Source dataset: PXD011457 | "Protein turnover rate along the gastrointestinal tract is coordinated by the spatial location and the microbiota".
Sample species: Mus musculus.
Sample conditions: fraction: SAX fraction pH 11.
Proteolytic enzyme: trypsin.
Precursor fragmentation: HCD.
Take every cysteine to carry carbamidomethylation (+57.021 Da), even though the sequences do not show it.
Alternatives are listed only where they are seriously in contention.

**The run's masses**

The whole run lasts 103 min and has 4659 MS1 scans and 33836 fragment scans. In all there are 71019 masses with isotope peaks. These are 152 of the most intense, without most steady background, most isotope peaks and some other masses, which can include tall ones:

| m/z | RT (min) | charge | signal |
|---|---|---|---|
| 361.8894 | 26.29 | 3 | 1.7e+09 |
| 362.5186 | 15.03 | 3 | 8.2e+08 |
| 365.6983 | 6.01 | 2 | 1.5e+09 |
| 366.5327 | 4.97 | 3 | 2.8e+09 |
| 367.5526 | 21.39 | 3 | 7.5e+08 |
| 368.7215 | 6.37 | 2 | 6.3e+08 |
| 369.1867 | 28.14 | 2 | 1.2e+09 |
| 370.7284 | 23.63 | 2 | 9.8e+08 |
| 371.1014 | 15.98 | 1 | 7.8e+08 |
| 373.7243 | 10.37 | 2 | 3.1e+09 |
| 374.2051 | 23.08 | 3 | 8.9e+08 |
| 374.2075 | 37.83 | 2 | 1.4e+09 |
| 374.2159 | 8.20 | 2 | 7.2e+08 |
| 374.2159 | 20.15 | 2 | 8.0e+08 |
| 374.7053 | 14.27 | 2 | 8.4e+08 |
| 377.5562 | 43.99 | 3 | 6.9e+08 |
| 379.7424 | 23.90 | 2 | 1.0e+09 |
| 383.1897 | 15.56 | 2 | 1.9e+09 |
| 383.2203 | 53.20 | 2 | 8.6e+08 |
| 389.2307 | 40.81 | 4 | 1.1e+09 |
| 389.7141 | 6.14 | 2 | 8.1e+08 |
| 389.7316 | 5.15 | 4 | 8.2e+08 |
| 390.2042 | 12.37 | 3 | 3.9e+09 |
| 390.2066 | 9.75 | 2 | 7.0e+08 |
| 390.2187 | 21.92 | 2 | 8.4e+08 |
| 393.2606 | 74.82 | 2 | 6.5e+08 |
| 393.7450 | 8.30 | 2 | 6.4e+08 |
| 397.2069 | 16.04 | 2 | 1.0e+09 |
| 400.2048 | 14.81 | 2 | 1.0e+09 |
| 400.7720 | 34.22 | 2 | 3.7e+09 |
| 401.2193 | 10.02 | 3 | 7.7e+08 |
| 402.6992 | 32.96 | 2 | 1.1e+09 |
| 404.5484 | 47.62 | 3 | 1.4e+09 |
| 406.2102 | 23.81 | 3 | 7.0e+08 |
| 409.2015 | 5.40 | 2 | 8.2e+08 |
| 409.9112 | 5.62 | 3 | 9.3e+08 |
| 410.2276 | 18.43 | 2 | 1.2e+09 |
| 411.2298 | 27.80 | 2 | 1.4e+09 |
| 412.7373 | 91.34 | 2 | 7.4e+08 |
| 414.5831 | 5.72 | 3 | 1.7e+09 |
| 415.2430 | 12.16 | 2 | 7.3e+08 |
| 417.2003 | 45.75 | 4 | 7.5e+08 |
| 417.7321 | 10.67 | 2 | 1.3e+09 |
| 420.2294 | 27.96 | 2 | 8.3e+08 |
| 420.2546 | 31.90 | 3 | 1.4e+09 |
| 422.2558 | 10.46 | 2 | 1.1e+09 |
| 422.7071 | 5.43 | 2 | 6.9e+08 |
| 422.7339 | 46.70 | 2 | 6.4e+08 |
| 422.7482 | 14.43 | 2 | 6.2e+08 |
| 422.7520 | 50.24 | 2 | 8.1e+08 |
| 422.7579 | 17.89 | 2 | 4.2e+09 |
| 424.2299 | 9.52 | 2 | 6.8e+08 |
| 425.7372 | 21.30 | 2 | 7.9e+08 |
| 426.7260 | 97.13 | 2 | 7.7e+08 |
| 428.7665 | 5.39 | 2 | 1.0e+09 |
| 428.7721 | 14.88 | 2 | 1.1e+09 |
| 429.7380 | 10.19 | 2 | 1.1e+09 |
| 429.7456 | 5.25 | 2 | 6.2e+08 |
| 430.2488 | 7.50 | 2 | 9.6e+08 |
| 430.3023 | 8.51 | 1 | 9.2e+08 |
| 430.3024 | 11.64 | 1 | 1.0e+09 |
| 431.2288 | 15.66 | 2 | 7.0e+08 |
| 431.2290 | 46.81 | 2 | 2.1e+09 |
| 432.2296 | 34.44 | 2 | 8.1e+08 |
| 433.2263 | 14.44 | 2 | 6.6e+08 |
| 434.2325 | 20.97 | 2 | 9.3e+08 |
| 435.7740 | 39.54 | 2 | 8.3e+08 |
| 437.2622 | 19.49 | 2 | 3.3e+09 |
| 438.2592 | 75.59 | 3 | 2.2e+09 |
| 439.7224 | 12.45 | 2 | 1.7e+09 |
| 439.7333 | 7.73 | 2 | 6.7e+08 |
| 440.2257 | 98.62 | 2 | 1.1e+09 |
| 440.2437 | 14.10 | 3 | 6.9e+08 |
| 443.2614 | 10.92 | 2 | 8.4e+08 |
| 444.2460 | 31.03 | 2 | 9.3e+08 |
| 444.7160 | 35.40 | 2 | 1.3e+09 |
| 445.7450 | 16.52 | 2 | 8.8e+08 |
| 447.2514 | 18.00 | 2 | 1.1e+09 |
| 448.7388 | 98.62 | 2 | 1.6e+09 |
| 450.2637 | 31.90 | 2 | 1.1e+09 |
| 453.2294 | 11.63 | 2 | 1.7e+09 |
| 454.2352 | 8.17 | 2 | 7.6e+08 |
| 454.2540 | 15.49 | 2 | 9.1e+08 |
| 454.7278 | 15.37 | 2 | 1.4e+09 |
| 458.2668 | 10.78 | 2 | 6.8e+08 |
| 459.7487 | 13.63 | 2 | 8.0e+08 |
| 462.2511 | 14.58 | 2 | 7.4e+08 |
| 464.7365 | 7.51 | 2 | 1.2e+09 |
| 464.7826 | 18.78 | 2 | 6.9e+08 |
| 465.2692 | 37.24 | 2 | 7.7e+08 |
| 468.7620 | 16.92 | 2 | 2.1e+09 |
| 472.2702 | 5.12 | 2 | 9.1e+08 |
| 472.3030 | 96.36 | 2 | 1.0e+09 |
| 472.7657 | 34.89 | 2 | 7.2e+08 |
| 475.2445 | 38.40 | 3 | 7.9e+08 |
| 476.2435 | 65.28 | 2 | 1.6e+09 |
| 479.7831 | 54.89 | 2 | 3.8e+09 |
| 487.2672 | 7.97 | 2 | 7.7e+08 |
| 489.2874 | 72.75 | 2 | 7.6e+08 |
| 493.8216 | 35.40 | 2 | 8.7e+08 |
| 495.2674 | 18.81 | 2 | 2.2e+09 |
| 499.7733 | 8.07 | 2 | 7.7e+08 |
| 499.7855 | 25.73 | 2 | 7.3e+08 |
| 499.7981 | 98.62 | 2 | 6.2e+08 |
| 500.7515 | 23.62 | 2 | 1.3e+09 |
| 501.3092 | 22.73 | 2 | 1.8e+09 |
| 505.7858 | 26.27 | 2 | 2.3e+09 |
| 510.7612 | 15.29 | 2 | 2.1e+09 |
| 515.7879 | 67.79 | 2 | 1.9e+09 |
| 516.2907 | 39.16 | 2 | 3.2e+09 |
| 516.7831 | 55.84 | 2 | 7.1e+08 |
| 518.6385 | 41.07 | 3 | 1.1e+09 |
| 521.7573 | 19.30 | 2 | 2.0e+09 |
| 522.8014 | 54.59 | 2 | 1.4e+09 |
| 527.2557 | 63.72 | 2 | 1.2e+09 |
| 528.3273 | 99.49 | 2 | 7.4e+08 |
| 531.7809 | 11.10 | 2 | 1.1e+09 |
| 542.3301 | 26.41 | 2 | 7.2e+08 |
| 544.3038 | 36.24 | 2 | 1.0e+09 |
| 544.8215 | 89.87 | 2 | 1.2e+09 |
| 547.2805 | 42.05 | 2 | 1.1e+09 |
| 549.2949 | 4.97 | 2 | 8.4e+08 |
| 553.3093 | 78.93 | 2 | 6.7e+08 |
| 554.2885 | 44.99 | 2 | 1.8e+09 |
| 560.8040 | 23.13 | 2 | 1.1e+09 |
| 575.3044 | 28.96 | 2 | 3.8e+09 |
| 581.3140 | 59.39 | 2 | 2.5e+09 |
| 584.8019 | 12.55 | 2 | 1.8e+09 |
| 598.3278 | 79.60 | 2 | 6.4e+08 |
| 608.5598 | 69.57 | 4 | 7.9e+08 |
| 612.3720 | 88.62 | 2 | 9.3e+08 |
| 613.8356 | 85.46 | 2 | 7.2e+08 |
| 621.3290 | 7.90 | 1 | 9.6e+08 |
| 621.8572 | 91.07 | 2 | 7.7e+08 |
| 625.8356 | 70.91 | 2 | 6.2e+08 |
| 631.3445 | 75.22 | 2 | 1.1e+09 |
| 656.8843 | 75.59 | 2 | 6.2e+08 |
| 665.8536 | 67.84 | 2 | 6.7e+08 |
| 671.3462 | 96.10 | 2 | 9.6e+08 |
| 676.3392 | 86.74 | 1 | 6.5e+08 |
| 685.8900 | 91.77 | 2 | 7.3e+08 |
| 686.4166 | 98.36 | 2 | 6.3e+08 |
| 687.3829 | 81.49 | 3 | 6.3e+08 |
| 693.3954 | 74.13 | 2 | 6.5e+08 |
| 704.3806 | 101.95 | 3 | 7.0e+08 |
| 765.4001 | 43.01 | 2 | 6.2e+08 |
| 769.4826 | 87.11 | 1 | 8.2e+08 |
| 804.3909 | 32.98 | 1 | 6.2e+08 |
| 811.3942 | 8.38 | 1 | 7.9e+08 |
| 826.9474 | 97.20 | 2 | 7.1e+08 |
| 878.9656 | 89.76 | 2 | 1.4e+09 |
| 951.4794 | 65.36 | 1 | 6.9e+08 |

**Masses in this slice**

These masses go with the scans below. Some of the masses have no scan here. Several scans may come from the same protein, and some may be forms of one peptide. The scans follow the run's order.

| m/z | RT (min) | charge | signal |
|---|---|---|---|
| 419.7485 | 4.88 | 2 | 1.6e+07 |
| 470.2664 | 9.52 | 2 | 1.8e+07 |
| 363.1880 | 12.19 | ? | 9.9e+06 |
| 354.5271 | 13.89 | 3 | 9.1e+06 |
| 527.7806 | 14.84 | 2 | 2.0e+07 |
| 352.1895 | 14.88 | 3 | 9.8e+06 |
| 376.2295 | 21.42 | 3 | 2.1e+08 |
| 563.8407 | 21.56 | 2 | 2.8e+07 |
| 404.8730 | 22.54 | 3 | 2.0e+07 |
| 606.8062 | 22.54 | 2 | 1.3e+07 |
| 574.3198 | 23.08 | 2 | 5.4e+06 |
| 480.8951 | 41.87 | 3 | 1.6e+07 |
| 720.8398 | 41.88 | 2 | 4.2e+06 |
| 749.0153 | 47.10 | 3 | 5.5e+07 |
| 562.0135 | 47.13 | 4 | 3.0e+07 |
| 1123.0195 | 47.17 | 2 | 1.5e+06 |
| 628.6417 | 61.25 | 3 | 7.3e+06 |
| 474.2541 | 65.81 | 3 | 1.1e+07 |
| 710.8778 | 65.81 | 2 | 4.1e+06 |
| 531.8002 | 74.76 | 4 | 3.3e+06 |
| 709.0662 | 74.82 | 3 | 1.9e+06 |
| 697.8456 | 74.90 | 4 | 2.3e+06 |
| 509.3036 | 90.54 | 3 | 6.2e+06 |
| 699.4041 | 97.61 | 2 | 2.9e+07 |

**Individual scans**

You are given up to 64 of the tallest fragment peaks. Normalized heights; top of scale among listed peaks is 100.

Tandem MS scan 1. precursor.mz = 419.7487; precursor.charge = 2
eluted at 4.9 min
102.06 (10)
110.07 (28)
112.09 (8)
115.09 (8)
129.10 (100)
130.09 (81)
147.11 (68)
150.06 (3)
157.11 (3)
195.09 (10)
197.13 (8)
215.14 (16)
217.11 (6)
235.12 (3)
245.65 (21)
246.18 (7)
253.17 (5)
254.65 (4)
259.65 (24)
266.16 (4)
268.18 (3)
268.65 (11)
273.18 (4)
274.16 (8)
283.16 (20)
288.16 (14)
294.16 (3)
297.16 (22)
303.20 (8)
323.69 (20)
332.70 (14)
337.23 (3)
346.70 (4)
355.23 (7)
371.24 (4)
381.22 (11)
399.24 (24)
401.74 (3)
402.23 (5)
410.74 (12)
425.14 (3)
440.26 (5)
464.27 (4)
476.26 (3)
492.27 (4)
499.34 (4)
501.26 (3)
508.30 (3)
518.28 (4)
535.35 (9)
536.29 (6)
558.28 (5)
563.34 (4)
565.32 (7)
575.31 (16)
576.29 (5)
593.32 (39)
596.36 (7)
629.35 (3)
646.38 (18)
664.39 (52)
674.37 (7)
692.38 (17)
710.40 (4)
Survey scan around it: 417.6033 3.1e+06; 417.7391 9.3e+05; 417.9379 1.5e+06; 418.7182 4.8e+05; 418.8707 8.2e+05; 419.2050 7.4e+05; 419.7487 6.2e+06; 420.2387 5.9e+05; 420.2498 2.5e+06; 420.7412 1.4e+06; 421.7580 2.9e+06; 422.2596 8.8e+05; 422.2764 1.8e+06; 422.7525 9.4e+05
Candidates, best first:
1. ELRHGVK: high
Source protein: FACT complex subunit SPT16 (Supt16h, Q920B9) (or a close relative)
Ions assigned: a1 at 102.06, imm(H) at 110.07, imm(R-NH3) at 112.09, y1-H2O at 129.10, y1-NH3 at 130.09, y1 at 147.11, internal HG at 195.09, a2 at 215.14, y2 at 246.18, b4-H2O 2+ at 259.65, b4 2+ at 268.65, b5-H2O 2+ at 288.16, internal HGV at 294.16, b5 2+ at 297.16, y3 at 303.20, b6 2+ at 346.70, y6 2+ at 355.23, a3 at 371.24, b3-H2O at 381.22, b3 at 399.24, precursor-H2O 2+ at 410.74, y4 at 440.26, internal LRHG at 464.27, a4 at 508.30, b4-H2O at 518.28, b4 at 536.29, a5 at 565.32, b5-H2O at 575.31, b5-NH3 at 576.29, b5 at 593.32, y5 at 596.36, a6 at 664.39, b6-H2O at 674.37, b6 at 692.38

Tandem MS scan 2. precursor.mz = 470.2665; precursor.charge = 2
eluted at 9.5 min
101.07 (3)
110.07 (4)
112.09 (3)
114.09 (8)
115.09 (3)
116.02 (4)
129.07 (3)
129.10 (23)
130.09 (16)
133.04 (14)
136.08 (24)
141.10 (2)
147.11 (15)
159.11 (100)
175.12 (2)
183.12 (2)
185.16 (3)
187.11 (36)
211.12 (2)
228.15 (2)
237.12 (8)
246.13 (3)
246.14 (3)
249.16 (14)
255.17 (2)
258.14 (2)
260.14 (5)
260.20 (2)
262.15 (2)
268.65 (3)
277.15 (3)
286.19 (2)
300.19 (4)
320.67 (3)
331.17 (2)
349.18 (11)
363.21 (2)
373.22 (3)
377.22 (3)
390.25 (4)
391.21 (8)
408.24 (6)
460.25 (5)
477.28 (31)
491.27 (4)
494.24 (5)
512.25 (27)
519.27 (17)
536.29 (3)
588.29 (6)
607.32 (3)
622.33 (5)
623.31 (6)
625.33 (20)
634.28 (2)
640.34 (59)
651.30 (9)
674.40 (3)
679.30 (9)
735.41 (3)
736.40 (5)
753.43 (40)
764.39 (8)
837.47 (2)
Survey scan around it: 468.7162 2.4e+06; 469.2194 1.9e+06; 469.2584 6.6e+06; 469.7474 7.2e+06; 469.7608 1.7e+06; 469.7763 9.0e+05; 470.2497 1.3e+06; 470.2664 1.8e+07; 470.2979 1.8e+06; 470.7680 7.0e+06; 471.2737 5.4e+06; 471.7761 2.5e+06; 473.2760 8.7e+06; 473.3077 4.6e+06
Candidates, best first:
1. SVIYSSRK: high
Source protein: Phosphatidate cytidylyltransferase, mitochondrial (Tamm41, Q3TUH1)
Ions assigned: imm(R-NH3) at 112.09, y1-H2O at 129.10, y1-NH3 at 130.09, imm(Y) at 136.08, y1 at 147.11, a2 at 159.11, b2 at 187.11, internal IY-CO at 249.16, internal IY at 277.15, y2-NH3 at 286.19, b3 at 300.19, y5 2+ at 320.67, internal SSR at 331.17, y3-NH3 at 373.22, y6 2+ at 377.22, y3 at 390.25, y4-NH3 at 460.25, y4 at 477.28, internal YSSR at 494.24, y5-H2O at 622.33, y5-NH3 at 623.31, y5 at 640.34, y6-H2O at 735.41, y6-NH3 at 736.40, y6 at 753.43

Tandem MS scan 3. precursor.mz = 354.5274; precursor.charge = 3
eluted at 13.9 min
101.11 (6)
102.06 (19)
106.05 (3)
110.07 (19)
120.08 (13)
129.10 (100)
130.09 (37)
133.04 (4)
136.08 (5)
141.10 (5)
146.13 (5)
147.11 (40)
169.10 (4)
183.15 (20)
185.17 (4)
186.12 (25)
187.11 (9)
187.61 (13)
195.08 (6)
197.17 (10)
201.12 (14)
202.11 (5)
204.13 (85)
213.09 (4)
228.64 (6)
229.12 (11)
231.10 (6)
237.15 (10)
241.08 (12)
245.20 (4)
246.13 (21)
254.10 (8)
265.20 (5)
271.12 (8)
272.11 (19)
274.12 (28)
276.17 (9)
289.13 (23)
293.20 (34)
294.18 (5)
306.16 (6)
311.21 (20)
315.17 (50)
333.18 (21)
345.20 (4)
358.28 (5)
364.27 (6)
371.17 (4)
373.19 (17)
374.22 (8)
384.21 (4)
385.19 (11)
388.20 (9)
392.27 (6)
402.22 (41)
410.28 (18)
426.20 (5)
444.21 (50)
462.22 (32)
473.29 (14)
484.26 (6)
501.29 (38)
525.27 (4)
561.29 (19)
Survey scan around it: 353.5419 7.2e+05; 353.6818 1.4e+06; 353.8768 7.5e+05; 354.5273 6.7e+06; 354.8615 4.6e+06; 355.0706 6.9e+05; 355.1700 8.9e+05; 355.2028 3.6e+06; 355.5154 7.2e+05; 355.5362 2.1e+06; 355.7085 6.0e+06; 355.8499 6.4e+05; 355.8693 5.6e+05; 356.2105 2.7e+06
Candidates, best first:
1. KCIVVEEGK: high
Source protein: Destrin (Dstn, Q9R0P5)
Ions assigned: a1 at 101.11, imm(E) at 102.06, y1-H2O at 129.10, y1-NH3 at 130.09, imm(C(cam)) at 133.04, y1 at 147.11, y2-H2O at 186.12, y2-NH3 at 187.11, internal VE-CO at 201.12, y2 at 204.13, internal VE at 229.12, internal CI-CO at 246.13, b2-H2O at 271.12, b2-NH3 at 272.11, internal CI at 274.12, b2 at 289.13, y3-H2O at 315.17, y3 at 333.18, internal CIV at 373.19, a3 at 374.22, b3-H2O at 384.21, b3-NH3 at 385.19, b3 at 402.22, y4-H2O at 444.21, y4 at 462.22, a4 at 473.29, b4-NH3 at 484.26, b4 at 501.29, y5 at 561.29

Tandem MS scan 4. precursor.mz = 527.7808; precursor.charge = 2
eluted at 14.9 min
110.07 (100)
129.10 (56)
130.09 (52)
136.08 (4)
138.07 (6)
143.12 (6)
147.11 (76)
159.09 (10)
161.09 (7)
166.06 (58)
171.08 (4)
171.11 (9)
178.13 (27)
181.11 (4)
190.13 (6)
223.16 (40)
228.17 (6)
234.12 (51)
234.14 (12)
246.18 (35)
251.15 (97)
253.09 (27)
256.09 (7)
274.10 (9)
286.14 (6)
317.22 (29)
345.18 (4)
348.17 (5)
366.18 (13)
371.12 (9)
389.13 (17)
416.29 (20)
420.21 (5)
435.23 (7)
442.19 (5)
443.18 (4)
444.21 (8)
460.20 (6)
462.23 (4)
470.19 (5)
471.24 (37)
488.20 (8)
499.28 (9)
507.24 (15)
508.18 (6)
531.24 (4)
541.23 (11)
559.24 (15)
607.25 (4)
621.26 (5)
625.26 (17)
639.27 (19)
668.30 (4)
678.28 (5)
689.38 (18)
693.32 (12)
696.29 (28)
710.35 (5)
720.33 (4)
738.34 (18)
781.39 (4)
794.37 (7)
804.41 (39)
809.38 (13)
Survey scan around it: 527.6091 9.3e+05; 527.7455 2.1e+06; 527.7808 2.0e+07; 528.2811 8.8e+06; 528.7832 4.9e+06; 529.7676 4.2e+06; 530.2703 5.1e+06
Candidates, best first:
1. LHDGTDVAVK: high
Source protein: Uncharacterized aarF domain-containing protein kinase 5 (Adck5, Q80V03)
Ions assigned: imm(H) at 110.07, y1-H2O at 129.10, y1-NH3 at 130.09, internal VA-CO at 143.12, y1 at 147.11, internal VA at 171.11, a2 at 223.16, y2-H2O at 228.17, y2 at 246.18, b2 at 251.15, internal HD at 253.09, internal DGT-H2O at 256.09, internal DGT at 274.10, internal DVA at 286.14, y3 at 317.22, b3-H2O at 348.17, b3 at 366.18, internal DGTD at 389.13, y4 at 416.29, y9-H2O 2+ at 462.23, y9 2+ at 471.24, b6-H2O at 621.26, b6 at 639.27, y7 at 689.38, b7-H2O at 720.33, b7 at 738.34, a8 at 781.39, y8 at 804.41, b8 at 809.38

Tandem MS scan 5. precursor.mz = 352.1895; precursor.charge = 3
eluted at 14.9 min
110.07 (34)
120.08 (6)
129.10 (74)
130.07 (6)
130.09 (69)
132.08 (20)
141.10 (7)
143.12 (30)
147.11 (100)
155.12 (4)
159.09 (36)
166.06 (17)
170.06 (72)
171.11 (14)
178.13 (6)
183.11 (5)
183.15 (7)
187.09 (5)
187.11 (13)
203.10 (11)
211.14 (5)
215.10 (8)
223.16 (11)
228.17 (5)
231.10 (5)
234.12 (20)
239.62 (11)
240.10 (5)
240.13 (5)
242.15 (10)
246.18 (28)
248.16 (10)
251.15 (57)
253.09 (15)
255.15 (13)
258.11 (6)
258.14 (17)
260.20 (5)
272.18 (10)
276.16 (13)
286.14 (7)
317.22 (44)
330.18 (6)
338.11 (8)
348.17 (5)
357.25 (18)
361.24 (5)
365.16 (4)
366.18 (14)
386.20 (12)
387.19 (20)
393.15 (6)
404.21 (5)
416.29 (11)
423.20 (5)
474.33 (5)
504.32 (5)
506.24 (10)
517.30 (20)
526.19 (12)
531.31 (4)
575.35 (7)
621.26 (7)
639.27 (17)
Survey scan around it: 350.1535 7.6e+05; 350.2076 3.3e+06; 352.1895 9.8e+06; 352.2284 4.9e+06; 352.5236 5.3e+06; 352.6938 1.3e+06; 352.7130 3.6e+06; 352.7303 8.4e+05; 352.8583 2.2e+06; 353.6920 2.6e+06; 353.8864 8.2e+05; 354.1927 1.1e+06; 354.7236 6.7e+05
Same neutral mass as scan 4, in a different charge state and at about the same time. Recurring here: scan 4's b2, b3, b6, y1, y2, y3 and y4.
Candidates, best first:
1. LHDGTDVAVK: high
Source protein: Uncharacterized aarF domain-containing protein kinase 5 (Adck5, Q80V03)
Ions assigned: imm(H) at 110.07, y1-H2O at 129.10, y1-NH3 at 130.09, y1 at 147.11, a2 at 223.16, y2-H2O at 228.17, y2 at 246.18, b2 at 251.15, internal DVA at 286.14, y3 at 317.22, b3-H2O at 348.17, b3 at 366.18, internal TDVA at 387.19, y4 at 416.29, b4 at 423.20, b5-H2O at 506.24, y5 at 531.31, b6-H2O at 621.26, b6 at 639.27

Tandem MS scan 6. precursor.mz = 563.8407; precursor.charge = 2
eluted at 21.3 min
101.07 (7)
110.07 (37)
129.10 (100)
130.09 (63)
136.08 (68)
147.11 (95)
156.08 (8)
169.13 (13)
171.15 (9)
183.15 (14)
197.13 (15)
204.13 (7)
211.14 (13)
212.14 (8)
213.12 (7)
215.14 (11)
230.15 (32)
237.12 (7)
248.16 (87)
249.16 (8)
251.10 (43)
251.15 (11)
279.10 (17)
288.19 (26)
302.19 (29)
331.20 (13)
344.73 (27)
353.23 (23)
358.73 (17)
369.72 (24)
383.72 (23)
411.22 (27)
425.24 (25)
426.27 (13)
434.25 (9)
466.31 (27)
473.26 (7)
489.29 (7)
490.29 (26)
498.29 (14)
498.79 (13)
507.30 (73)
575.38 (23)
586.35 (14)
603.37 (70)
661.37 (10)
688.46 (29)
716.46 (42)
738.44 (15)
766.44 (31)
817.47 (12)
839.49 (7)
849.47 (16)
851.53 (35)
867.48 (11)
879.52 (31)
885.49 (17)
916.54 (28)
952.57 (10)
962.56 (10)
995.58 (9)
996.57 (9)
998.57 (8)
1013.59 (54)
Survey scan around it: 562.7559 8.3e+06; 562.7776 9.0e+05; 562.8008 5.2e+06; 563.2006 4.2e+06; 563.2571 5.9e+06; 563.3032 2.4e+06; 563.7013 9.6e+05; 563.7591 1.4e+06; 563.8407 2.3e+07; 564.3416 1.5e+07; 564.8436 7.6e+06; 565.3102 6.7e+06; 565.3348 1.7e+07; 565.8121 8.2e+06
Candidates, best first:
1. IPVRHLYTK: high
Source protein: Heterogeneous nuclear ribonucleoprotein U (Hnrnpu, Q8VEK3)
Ions assigned: imm(H) at 110.07, y1-H2O at 129.10, y1-NH3 at 130.09, imm(Y) at 136.08, y1 at 147.11, internal PV-CO at 169.13, a2 at 183.15, internal PV at 197.13, b2 at 211.14, y2-H2O at 230.15, y2 at 248.16, internal HL at 251.15, b5 2+ at 302.19, internal PVR at 353.23, b6 2+ at 358.73, y3 at 411.22, b4 at 466.31, internal PVRH at 490.29, y8-H2O 2+ at 498.29, y8-NH3 2+ at 498.79, y8 2+ at 507.30, a5 at 575.38, b5-NH3 at 586.35, b5 at 603.37, y5 at 661.37, a6 at 688.46, b6 at 716.46, internal PVRHLY at 766.44, y6 at 817.47, a7 at 851.53, b7 at 879.52, y7 at 916.54, b8-H2O at 962.56, y8-H2O at 995.58, y8-NH3 at 996.57, y8 at 1013.59

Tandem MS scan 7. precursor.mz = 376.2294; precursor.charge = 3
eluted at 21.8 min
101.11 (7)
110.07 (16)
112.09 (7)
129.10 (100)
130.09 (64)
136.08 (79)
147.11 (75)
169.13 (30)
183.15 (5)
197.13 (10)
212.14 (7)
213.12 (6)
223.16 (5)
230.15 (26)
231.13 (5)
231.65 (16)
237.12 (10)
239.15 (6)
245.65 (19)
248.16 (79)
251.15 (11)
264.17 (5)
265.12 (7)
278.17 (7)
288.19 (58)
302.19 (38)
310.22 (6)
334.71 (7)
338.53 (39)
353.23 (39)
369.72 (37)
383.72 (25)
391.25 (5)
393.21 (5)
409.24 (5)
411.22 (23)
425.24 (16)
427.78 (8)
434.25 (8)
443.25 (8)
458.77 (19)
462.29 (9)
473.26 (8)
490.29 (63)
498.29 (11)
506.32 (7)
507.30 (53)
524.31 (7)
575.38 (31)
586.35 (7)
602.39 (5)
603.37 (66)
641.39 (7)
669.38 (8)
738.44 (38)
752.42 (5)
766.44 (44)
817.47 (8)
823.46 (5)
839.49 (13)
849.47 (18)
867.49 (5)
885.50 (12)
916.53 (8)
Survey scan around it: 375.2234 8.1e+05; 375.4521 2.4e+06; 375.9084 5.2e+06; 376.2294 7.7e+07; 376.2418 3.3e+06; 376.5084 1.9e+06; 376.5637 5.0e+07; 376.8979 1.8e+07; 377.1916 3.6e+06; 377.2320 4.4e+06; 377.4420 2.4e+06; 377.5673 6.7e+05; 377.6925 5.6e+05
The same neutral mass as scan 6, in a different charge state and at about the same time. The peaks in common include scan 6's b5, b5 2+, y1, y2, y3, y6, y7 and y8 2+.
Candidates, best first:
1. IPVRHLYTK: high
Source protein: Heterogeneous nuclear ribonucleoprotein U (Hnrnpu, Q8VEK3)
Ions assigned: imm(K) at 101.11, imm(H) at 110.07, imm(R-NH3) at 112.09, y1-H2O at 129.10, y1-NH3 at 130.09, imm(Y) at 136.08, y1 at 147.11, internal PV-CO at 169.13, a2 at 183.15, internal PV at 197.13, internal HL-CO at 223.16, y2-H2O at 230.15, y2-NH3 at 231.13, internal YT-CO at 237.12, y2 at 248.16, internal HL at 251.15, internal YT at 265.12, b5 2+ at 302.19, y8 3+ at 338.53, internal PVR at 353.23, y3-H2O at 393.21, y6 2+ at 409.24, y3 at 411.22, y7 2+ at 458.77, internal PVRH at 490.29, y8-H2O 2+ at 498.29, y8 2+ at 507.30, y4 at 524.31, a5 at 575.38, b5-NH3 at 586.35, b5 at 603.37, internal PVRHLY at 766.44, y6 at 817.47, y7 at 916.53

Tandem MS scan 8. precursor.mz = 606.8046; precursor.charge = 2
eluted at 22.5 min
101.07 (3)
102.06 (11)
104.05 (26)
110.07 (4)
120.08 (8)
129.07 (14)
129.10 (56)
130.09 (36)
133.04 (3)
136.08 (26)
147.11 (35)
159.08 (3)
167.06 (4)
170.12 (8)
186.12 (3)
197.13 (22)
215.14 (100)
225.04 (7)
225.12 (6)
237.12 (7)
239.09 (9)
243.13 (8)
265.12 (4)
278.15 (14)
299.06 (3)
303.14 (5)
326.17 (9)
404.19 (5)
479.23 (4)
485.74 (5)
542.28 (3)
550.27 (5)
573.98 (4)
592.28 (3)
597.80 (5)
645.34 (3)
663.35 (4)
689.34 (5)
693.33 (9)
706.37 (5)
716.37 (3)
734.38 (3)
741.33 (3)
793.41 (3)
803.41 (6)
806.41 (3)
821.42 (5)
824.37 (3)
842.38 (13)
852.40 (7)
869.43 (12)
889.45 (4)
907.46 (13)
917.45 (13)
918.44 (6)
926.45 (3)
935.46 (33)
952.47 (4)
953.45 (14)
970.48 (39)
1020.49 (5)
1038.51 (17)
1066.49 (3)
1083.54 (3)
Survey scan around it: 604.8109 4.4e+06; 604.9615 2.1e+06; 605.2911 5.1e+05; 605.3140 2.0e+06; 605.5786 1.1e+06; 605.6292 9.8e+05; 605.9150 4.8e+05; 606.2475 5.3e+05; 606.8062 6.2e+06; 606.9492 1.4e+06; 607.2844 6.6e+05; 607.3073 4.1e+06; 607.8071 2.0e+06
Candidates, best first:
1. EITYRASNMK: high
Source protein: FACT complex subunit SPT16 (Supt16h, Q920B9)
Ions assigned: a1 at 102.06, imm(M) at 104.05, y1-H2O at 129.10, y1-NH3 at 130.09, imm(Y) at 136.08, y1 at 147.11, internal AS at 159.08, a2 at 215.14, b2-H2O at 225.12, internal TY-CO at 237.12, b2 at 243.13, internal TY at 265.12, y2 at 278.15, b3-H2O at 326.17, y4 at 479.23, y8 2+ at 485.74, y9 2+ at 542.28, y5 at 550.27, precursor-H2O 2+ at 597.80, b5-H2O at 645.34, b5 at 663.35, y6-NH3 at 689.34, y6 at 706.37, b6-H2O at 716.37, b6 at 734.38, b7-H2O at 803.41, b7 at 821.42, y7-NH3 at 852.40, y7 at 869.43, a8 at 907.46, b8-H2O at 917.45, b8-NH3 at 918.44, b8 at 935.46, y8-H2O at 952.47, y8-NH3 at 953.45, y8 at 970.48, a9 at 1038.51, b9 at 1066.49

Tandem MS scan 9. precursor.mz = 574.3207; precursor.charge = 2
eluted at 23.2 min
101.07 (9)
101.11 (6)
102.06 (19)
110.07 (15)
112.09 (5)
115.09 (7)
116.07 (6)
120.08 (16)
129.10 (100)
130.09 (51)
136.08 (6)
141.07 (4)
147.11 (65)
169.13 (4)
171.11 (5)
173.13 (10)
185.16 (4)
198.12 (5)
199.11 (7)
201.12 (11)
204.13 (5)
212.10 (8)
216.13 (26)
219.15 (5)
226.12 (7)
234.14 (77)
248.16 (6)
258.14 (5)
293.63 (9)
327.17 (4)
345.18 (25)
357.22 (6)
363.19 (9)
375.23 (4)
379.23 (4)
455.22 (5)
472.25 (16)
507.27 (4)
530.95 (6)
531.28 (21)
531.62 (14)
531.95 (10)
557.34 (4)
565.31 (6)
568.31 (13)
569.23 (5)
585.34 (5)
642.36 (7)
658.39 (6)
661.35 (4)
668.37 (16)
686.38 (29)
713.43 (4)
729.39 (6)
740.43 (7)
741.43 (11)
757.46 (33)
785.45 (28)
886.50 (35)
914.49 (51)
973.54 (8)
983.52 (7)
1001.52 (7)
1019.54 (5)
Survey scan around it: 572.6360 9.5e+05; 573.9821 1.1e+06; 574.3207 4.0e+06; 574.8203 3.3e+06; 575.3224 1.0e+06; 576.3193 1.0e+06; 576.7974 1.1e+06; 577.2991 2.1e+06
Candidates, best first:
1. LSRDITVESK: high
Source protein: Translin-associated protein X (Tsnax, Q9QZE7)
Ions assigned: imm(K) at 101.11, imm(E) at 102.06, imm(R-NH3) at 112.09, y1-H2O at 129.10, y1-NH3 at 130.09, y1 at 147.11, a2 at 173.13, b2 at 201.12, y2-H2O at 216.13, y2 at 234.14, y3-H2O at 345.18, b3 at 357.22, y3 at 363.19, b4-NH3 at 455.22, b4 at 472.25, a5 at 557.34, precursor-H2O 2+ at 565.31, b5-NH3 at 568.31, b5 at 585.34, a6 at 658.39, b6-H2O at 668.37, b6 at 686.38, a7 at 757.46, b7 at 785.45, a8 at 886.50, b8 at 914.49, a9 at 973.54, b9-H2O at 983.52, b9 at 1001.52

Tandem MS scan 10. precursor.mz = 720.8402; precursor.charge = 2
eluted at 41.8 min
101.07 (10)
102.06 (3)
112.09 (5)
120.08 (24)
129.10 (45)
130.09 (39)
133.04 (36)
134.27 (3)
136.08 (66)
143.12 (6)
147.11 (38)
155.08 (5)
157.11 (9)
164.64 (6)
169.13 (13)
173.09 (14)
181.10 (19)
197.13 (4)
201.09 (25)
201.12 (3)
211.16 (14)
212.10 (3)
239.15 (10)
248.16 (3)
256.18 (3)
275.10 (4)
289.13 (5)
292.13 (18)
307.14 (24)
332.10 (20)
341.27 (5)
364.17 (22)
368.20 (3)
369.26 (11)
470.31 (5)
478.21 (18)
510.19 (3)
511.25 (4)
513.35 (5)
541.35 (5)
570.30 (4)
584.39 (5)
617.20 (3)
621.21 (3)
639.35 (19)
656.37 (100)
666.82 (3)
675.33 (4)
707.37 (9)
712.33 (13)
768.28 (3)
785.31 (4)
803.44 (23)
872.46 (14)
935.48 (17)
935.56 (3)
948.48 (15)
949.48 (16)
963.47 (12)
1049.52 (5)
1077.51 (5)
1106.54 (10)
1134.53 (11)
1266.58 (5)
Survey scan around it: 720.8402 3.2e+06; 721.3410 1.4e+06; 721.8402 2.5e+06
Candidates, best first:
1. RVLTADFCNGCK: high
Source protein: Uncharacterized aarF domain-containing protein kinase 5 (Adck5, Q80V03)
Ions assigned: imm(R-NH3) at 112.09, imm(F) at 120.08, y1-H2O at 129.10, y1-NH3 at 130.09, imm(C(cam)) at 133.04, y1 at 147.11, internal TA-H2O at 155.08, internal TA at 173.09, b2-NH3 at 239.15, b2 at 256.18, y2-H2O at 289.13, y2 at 307.14, internal CNG at 332.10, a3 at 341.27, y3 at 364.17, b3 at 369.26, b4 at 470.31, y4 at 478.21, a5 at 513.35, b5 at 541.35, y5-NH3 at 621.21, b6-NH3 at 639.35, b6 at 656.37, precursor-NH3 2+ at 712.33, y6-NH3 at 768.28, y6 at 785.31, b7 at 803.44, a8 at 935.48, b8 at 963.47, a9 at 1049.52, b9 at 1077.51, a10 at 1106.54, b10 at 1134.53

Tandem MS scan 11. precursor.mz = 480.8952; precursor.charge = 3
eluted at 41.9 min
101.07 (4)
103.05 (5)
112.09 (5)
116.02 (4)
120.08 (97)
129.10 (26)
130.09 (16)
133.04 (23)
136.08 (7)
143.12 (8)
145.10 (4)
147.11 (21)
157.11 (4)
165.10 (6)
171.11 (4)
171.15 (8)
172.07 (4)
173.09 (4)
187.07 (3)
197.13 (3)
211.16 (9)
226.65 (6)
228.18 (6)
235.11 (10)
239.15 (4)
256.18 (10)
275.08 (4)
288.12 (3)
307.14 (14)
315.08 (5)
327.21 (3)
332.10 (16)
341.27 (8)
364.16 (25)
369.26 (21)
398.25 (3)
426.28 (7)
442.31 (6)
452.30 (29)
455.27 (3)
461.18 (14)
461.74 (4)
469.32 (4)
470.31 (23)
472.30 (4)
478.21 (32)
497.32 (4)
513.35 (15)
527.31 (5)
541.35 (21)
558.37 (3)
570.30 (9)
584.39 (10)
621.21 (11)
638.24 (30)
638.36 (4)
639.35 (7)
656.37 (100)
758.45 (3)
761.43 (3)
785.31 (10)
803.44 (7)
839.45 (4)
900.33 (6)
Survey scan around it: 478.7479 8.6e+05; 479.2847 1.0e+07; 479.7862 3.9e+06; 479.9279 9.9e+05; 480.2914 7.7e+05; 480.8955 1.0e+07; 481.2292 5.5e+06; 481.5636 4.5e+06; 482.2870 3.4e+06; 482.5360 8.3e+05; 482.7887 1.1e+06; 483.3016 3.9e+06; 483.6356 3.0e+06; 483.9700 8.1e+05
Same neutral mass as scan 10, at another charge and at about the same time. The peaks in common include scan 10's b5, b6, b7, y1, y2, y3, y4 and y6.
Candidates, best first:
1. RVLTADFCNGCK: high
Source protein: Uncharacterized aarF domain-containing protein kinase 5 (Adck5, Q80V03)
Ions assigned: imm(R-NH3) at 112.09, b2-NH3 2+ at 120.08, y1-H2O at 129.10, y1-NH3 at 130.09, imm(C(cam)) at 133.04, internal TA-CO at 145.10, y1 at 147.11, internal NG at 172.07, internal TA at 173.09, internal AD at 187.07, b4-H2O 2+ at 226.65, a2 at 228.18, b2-NH3 at 239.15, b2 at 256.18, internal CN at 275.08, internal TAD at 288.12, y2 at 307.14, internal CNG at 332.10, a3 at 341.27, y3 at 364.16, b3 at 369.26, a4 at 442.31, b4-H2O at 452.30, y4-NH3 at 461.18, b4 at 470.31, y4 at 478.21, a5 at 513.35, b5 at 541.35, y5-NH3 at 621.21, y5 at 638.24, b6-H2O at 638.36, b6-NH3 at 639.35, b6 at 656.37, y6 at 785.31, b7 at 803.44, y7 at 900.33

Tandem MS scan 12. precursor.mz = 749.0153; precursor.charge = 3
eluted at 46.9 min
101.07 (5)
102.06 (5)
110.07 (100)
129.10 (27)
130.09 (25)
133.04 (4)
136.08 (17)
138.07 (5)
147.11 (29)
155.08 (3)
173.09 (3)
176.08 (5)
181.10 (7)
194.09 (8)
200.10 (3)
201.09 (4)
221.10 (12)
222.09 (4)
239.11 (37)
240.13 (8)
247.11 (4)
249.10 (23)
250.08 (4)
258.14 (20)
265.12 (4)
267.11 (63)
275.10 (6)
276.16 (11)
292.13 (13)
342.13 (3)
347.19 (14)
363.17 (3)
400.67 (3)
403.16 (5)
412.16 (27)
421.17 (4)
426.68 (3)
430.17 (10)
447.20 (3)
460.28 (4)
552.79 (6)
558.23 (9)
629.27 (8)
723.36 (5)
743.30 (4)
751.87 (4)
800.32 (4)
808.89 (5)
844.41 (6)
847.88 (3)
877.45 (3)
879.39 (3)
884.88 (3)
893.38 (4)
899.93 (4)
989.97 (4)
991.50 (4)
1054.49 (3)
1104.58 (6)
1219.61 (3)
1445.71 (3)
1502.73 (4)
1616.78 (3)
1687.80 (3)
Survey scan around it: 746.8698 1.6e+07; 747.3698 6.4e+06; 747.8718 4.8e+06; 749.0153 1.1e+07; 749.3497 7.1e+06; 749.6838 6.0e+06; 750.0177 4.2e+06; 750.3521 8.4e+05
Candidates, best first:
1. HEYQANGPEDLNRTCIAEK: high
Source protein: Destrin (Dstn, Q9R0P5)
Ions assigned: imm(Q) at 101.07, imm(E) at 102.06, imm(H) at 110.07, y1-H2O at 129.10, y1-NH3 at 130.09, imm(C(cam)) at 133.04, imm(Y) at 136.08, y1 at 147.11, internal GP at 155.08, internal AE-CO at 173.09, internal QA at 200.10, internal AE at 201.09, a2 at 239.11, b2-H2O at 249.10, y2-H2O at 258.14, b2 at 267.11, y2 at 276.16, internal YQ at 292.13, internal PED at 342.13, y3 at 347.19, internal YQA at 363.17, b7 2+ at 400.67, internal EYQ-H2O at 403.16, b3-H2O at 412.16, internal EYQ at 421.17, b3 at 430.17, y4 at 460.28, y9 2+ at 552.79, b4 at 558.23, b5 at 629.27, y12 2+ at 723.36, y13 2+ at 751.87, y14 2+ at 808.89, y15 2+ at 844.41, y7 at 877.45, b15-NH3 2+ at 884.88, b15 2+ at 893.38, y16-NH3 2+ at 899.93, y17 2+ at 989.97, y8 at 991.50, y18 2+ at 1054.49, y9 at 1104.58, y10 at 1219.61, y12 at 1445.71, y13 at 1502.73, y14 at 1616.78, y15 at 1687.80

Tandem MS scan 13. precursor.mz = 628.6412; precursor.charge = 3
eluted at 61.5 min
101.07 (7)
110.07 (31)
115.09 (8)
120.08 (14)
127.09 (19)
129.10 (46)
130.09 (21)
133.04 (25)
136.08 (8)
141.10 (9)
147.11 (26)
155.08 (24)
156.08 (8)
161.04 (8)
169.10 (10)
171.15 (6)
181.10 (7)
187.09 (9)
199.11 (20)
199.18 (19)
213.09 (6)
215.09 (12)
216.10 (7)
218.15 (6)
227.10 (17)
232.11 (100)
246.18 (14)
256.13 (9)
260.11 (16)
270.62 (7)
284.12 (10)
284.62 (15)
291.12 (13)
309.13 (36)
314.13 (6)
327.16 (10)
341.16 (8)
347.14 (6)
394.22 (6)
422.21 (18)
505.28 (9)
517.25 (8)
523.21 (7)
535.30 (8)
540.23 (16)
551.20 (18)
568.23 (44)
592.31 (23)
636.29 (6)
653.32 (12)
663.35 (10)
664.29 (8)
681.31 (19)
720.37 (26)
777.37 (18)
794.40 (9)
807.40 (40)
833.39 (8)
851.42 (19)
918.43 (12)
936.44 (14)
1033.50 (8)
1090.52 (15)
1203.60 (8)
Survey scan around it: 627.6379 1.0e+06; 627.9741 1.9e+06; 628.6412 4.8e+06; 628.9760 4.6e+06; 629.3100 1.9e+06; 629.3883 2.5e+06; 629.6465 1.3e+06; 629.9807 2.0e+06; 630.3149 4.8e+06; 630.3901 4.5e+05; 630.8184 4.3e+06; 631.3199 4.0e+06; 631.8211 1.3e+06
Candidates, best first:
1. CVGNHILGPESGASCVVK: high
Source protein: V-set and immunoglobulin domain-containing protein 10 (Vsig10, D3YX43)
Ions assigned: imm(H) at 110.07, internal GP-CO at 127.09, y1-H2O at 129.10, y1-NH3 at 130.09, a1 at 133.04, y1 at 147.11, internal GP at 155.08, internal PE-CO at 199.11, internal SGA at 216.10, internal PE at 227.10, a2 at 232.11, y2 at 246.18, b2 at 260.11, internal GPE at 284.12, b5 2+ at 284.62, internal GNH at 309.13, internal PES at 314.13, b6 2+ at 341.16, internal SCV at 347.14, internal GNHI at 422.21, y4 at 505.28, y10 2+ at 517.25, a5 at 540.23, b5-NH3 at 551.20, b5 at 568.23, y5 at 592.31, a6 at 653.32, y6 at 663.35, b6-NH3 at 664.29, b6 at 681.31, y7 at 720.37, b7-NH3 at 777.37, b7 at 794.40, y8 at 807.40, b8 at 851.42, y9-H2O at 918.43, y9 at 936.44, y10 at 1033.50, y11 at 1090.52, y12 at 1203.60

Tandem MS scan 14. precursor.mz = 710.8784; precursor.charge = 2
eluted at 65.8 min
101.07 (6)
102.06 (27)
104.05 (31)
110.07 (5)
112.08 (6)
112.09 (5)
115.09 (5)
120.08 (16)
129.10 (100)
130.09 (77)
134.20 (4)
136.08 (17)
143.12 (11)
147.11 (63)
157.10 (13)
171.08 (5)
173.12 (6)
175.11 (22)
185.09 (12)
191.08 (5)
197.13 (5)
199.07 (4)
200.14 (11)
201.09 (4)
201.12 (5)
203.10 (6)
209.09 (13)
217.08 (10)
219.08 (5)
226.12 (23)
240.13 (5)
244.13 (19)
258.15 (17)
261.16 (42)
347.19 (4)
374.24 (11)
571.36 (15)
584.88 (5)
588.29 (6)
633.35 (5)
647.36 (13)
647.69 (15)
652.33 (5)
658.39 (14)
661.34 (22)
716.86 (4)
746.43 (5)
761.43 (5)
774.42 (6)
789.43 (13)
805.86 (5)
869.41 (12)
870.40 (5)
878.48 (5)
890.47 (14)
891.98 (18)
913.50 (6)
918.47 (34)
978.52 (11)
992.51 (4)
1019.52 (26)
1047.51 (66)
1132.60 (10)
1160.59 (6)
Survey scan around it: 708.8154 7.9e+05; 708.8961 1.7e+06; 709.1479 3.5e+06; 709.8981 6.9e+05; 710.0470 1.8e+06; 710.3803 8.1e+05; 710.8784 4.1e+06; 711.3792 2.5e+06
Candidates, best first:
1. TRSLISMEEINK: high
Source protein: Translin-associated protein X (Tsnax, Q9QZE7)
Ions assigned: imm(E) at 102.06, imm(M) at 104.05, imm(R-NH3) at 112.09, y1-H2O at 129.10, y1-NH3 at 130.09, y1 at 147.11, internal SM-CO at 191.08, internal SL at 201.12, internal SM at 219.08, y2-NH3 at 244.13, y2 at 261.16, y3 at 374.24, b5 at 571.36, b6 at 658.39, a7 at 761.43, b7 at 789.43, a8 at 890.47, b8 at 918.47, a9 at 1019.52, b9 at 1047.51, a10 at 1132.60, b10 at 1160.59

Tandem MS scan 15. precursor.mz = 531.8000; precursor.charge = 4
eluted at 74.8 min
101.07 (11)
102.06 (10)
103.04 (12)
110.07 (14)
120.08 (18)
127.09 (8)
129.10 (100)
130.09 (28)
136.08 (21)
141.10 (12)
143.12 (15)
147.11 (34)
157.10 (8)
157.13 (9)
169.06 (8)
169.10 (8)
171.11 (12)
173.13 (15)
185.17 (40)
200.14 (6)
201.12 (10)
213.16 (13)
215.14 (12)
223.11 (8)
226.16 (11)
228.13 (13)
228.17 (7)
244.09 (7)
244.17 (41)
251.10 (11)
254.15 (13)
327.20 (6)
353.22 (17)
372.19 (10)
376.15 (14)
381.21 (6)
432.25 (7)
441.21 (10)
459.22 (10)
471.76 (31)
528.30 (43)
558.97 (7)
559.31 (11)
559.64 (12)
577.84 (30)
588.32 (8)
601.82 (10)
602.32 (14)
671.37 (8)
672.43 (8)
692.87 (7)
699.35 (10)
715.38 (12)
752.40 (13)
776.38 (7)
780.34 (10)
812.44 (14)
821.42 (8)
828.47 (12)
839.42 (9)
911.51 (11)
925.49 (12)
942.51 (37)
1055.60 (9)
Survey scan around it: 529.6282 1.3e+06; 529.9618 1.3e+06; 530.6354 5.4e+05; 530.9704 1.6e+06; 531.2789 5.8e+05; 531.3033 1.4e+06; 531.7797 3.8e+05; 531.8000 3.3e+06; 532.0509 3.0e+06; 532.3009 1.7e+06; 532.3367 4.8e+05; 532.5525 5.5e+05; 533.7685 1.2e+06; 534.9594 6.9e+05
Candidates, best first:
1. EGIVKQDSLVINLNRSNPK: fairly high
Source protein: FACT complex subunit SPT16 (Supt16h, Q920B9)
Ions assigned: imm(Q) at 101.07, a1 at 102.06, y1-H2O at 129.10, y1-NH3 at 130.09, y1 at 147.11, b2-H2O at 169.06, y2-H2O at 226.16, y2 at 244.17, internal VIN at 327.20, internal KQD at 372.19, b4-H2O at 381.21, internal KQDS at 459.22, y8 2+ at 471.76, y9 2+ at 528.30, y10 2+ at 577.84, y6 at 715.38, b7-H2O at 752.40, y7 at 828.47, b8-H2O at 839.42, y8-NH3 at 925.49, y8 at 942.51, y9 at 1055.60

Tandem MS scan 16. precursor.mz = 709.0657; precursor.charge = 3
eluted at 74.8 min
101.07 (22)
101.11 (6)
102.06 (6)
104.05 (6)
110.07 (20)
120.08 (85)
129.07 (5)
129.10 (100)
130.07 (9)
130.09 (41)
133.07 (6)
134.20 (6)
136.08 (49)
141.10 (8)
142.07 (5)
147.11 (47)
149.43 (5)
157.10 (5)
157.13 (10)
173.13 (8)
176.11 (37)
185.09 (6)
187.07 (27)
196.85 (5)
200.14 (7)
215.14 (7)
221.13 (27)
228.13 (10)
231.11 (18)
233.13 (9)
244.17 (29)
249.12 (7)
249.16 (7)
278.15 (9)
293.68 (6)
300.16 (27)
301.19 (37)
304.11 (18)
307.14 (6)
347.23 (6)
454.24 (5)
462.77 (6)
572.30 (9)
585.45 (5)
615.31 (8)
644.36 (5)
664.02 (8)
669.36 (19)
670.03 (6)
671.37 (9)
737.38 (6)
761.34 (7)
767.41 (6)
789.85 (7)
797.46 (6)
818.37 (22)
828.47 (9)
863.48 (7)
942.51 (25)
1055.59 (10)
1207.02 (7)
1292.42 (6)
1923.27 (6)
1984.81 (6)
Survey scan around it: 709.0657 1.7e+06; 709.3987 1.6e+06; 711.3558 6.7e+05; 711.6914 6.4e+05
Candidates, best first:
1. EGIVKQDSLVINLNRSNPK via the M+1 peak: fairly high
Source protein: FACT complex subunit SPT16 (Supt16h, Q920B9)
Ions assigned: imm(Q) at 101.07, imm(K) at 101.11, a1 at 102.06, y1-H2O at 129.10, y1-NH3 at 130.09, y1 at 147.11, b2 at 187.07, y2 at 244.17, b3 at 300.16, y7 at 828.47, y15 2+ at 863.48, y8 at 942.51, y9 at 1055.59

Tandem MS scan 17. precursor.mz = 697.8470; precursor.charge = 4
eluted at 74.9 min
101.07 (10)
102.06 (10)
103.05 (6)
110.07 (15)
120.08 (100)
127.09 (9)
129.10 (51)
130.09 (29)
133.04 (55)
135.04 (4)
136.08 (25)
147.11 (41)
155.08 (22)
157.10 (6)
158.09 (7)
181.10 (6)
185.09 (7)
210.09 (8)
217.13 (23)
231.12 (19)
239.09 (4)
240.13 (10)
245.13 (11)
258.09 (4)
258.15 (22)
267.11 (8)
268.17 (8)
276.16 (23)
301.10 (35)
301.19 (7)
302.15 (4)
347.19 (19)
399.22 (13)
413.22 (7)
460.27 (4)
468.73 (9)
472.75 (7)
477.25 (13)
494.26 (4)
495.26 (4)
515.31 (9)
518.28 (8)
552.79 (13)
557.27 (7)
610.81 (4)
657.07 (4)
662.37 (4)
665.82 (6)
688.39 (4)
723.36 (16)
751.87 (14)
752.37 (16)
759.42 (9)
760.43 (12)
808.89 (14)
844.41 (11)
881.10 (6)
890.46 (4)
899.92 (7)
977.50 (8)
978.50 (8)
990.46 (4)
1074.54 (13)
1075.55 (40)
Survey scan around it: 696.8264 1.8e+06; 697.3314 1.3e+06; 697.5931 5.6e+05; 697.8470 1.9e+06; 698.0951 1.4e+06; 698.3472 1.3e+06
Candidates, best first:
1. FPGIKHEYQANGPEDLNRTCIAEK via the M+1 peak: fairly high
Source protein: Destrin (Dstn, Q9R0P5)
Ions assigned: imm(Q) at 101.07, imm(E) at 102.06, imm(H) at 110.07, imm(F) at 120.08, internal PG-CO at 127.09, y1-H2O at 129.10, y1-NH3 at 130.09, imm(C(cam)) at 133.04, imm(Y) at 136.08, y1 at 147.11, internal PG at 155.08, a2 at 217.13, b2 at 245.13, y2-H2O at 258.15, internal HE at 267.11, internal PGI at 268.17, y2 at 276.16, b3 at 302.15, y3 at 347.19, y4 at 460.27, y9 2+ at 552.79, internal PGIKHE at 662.37, y11-H2O 2+ at 665.82, y12 2+ at 723.36, y13 2+ at 751.87, y13 2+ 13C at 752.37, y14 2+ at 808.89, y15 2+ at 844.41, y16-NH3 2+ at 899.92

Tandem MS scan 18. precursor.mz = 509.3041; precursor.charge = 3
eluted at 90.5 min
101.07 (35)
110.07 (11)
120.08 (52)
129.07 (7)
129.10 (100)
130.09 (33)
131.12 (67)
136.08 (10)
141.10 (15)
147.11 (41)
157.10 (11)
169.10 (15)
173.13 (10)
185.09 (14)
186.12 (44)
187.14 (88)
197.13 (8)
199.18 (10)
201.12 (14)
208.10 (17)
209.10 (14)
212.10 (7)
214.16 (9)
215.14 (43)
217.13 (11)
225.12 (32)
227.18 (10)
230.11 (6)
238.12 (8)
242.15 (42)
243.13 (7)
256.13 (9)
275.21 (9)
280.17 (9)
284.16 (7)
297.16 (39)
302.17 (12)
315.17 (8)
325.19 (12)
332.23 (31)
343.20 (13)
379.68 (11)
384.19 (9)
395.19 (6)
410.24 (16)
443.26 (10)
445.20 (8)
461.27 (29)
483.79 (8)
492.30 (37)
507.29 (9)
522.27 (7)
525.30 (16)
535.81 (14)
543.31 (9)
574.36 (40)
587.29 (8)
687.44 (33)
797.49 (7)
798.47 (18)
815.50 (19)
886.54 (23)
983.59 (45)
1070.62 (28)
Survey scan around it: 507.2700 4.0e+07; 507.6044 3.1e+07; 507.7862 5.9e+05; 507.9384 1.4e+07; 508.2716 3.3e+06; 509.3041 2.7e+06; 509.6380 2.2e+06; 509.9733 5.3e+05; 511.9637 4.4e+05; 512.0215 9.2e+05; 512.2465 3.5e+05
Candidates, best first:
1. LQTLSPAQLLEGKK: high
Source protein: V-set and immunoglobulin domain-containing protein 10 (Vsig10, D3YX43)
Ions assigned: imm(Q) at 101.07, y1-H2O at 129.10, y1-NH3 at 130.09, internal PA-CO at 141.10, y1 at 147.11, internal SP-CO at 157.10, internal PA at 169.10, internal LS-CO at 173.13, internal SP at 185.09, internal GK at 186.12, internal TL-CO at 187.14, internal TL-H2O at 197.13, internal LL-CO at 199.18, internal LS at 201.12, internal QT-H2O at 212.10, a2 at 214.16, internal TL at 215.14, b2-NH3 at 225.12, internal LL at 227.18, internal QT at 230.11, internal SPA-H2O at 238.12, b2 at 242.15, internal LE at 243.13, internal SPA at 256.13, y2 at 275.21, internal TLS-H2O at 284.16, internal PAQ at 297.16, internal TLS at 302.17, internal EGK at 315.17, b3-H2O at 325.19, y3 at 332.23, b3 at 343.20, internal SPAQ at 384.19, internal PAQL at 410.24, y4-H2O at 443.26, y4 at 461.27, y9-NH3 2+ at 483.79, y9 2+ at 492.30, b5-H2O at 525.30, y10 2+ at 535.81, b5 at 543.31, y5 at 574.36, y6 at 687.44, y7-H2O at 797.49, y7-NH3 at 798.47, y7 at 815.50, y8 at 886.54, y9 at 983.59, y10 at 1070.62

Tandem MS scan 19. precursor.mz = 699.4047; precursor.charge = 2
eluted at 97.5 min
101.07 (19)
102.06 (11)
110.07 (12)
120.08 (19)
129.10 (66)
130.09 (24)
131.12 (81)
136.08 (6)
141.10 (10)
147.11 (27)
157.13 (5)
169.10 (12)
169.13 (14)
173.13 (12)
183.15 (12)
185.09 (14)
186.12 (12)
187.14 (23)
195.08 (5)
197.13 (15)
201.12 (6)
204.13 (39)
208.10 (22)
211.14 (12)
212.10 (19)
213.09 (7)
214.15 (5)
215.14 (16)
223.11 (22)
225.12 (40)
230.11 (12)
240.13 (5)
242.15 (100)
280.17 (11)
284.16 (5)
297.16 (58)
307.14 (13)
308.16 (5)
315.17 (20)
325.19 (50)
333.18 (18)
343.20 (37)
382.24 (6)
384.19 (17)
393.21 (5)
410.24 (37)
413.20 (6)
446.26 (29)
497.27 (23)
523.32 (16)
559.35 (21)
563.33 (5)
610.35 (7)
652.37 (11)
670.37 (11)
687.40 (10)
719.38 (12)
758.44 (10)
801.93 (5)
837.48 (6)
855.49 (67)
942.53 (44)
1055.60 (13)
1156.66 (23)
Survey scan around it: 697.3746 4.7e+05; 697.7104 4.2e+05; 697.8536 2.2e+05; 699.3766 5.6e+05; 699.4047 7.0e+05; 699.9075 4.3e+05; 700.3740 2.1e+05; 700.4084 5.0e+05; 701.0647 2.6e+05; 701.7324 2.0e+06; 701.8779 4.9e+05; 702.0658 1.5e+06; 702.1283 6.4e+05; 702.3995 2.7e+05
Against scan 18, the neutral mass is about 128.10 Da lighter. The peaks in common include scan 18's b2, b3 and y1. Moved by the same mass: that scan's y3 to 204.13 (y2 here), y4 to 333.18 (y3 here), y5 to 446.26 (y4 here), y6 to 559.35 (y5 here), y7 to 687.40 (y6 here).
Candidates, best first:
1. LQTLSPAQLLEGK: high
Source protein: V-set and immunoglobulin domain-containing protein 10 (Vsig10, D3YX43)
Ions assigned: imm(Q) at 101.07, imm(E) at 102.06, y1-H2O at 129.10, y1-NH3 at 130.09, internal PA-CO at 141.10, y1 at 147.11, internal PA at 169.10, internal LS-CO at 173.13, internal SP at 185.09, y2-H2O at 186.12, internal TL-CO at 187.14, internal TL-H2O at 197.13, internal LS at 201.12, y2 at 204.13, internal QT-H2O at 212.10, a2 at 214.15, internal TL at 215.14, b2-NH3 at 225.12, internal QT at 230.11, b2 at 242.15, internal PAQ at 297.16, y3-H2O at 315.17, b3-H2O at 325.19, y3 at 333.18, b3 at 343.20, internal SPAQ at 384.19, internal PAQL at 410.24, y4 at 446.26, internal PAQLL at 523.32, y5 at 559.35, internal PAQLLE at 652.37, y6-NH3 at 670.37, y6 at 687.40, y7 at 758.44, y8-H2O at 837.48, y8 at 855.49, y9 at 942.53, y10 at 1055.60, y11 at 1156.66

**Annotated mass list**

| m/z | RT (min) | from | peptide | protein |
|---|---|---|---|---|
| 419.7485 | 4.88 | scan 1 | ELRHGVK | Supt16h (or a close relative) |
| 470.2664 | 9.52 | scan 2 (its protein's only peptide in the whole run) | SVIYSSRK | Tamm41 (rests on one peptide) |
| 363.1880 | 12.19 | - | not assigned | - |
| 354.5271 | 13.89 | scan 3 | KCIVVEEGK | Dstn |
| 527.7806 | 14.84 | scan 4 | LHDGTDVAVK | Adck5 |
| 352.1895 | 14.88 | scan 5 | LHDGTDVAVK | Adck5 |
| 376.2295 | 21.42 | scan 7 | IPVRHLYTK | Hnrnpu |
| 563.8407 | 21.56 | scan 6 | IPVRHLYTK | Hnrnpu |
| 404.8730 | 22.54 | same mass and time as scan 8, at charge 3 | EITYRASNMK | Supt16h |
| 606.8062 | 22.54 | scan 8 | EITYRASNMK | Supt16h |
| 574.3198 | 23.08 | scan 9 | LSRDITVESK | Tsnax |
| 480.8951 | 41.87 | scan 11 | RVLTADFCNGCK | Adck5 |
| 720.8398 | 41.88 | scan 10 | RVLTADFCNGCK | Adck5 |
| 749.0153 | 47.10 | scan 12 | HEYQANGPEDLNRTCIAEK | Dstn |
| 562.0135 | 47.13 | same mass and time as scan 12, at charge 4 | HEYQANGPEDLNRTCIAEK | Dstn |
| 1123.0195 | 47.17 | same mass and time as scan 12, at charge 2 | HEYQANGPEDLNRTCIAEK | Dstn |
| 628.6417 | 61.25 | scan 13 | CVGNHILGPESGASCVVK | Vsig10 |
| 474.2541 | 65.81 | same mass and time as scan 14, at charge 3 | TRSLISMEEINK | Tsnax |
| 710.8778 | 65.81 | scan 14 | TRSLISMEEINK | Tsnax |
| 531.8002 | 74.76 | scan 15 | EGIVKQDSLVINLNRSNPK | Supt16h |
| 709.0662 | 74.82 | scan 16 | EGIVKQDSLVINLNRSNPK via the M+1 peak | Supt16h |
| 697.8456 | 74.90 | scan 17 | FPGIKHEYQANGPEDLNRTCIAEK via the M+1 peak | Dstn |
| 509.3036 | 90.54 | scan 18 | LQTLSPAQLLEGKK | Vsig10 |
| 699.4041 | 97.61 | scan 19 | LQTLSPAQLLEGK | Vsig10 |

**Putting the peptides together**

- Scans 1, 8, 15 and 16: 3 peptides of FACT complex subunit SPT16 (Supt16h, Q920B9). These scans cover residues 315-321, 597-606 and 643-661 of its 1047 residues. 1 of the peptides could also come from a close relative.
- Scans 3, 12 and 17: 3 peptides of Destrin (Dstn, Q9R0P5). These scans cover residues 45-53 and 128-151 of its 165 residues.
- Scans 4, 5, 10 and 11: 2 peptides of Uncharacterized aarF domain-containing protein kinase 5 (Adck5, Q80V03). These scans cover residues 219-228 and 311-322 of its 582 residues.
- Scans 9 and 14: 2 peptides of Translin-associated protein X (Tsnax, Q9QZE7). These scans cover residues 59-68 and 139-150 of its 290 residues.
- Scans 13, 18 and 19: 3 peptides of V-set and immunoglobulin domain-containing protein 10 (Vsig10, D3YX43). These scans cover residues 292-305 and 308-325 of its 558 residues.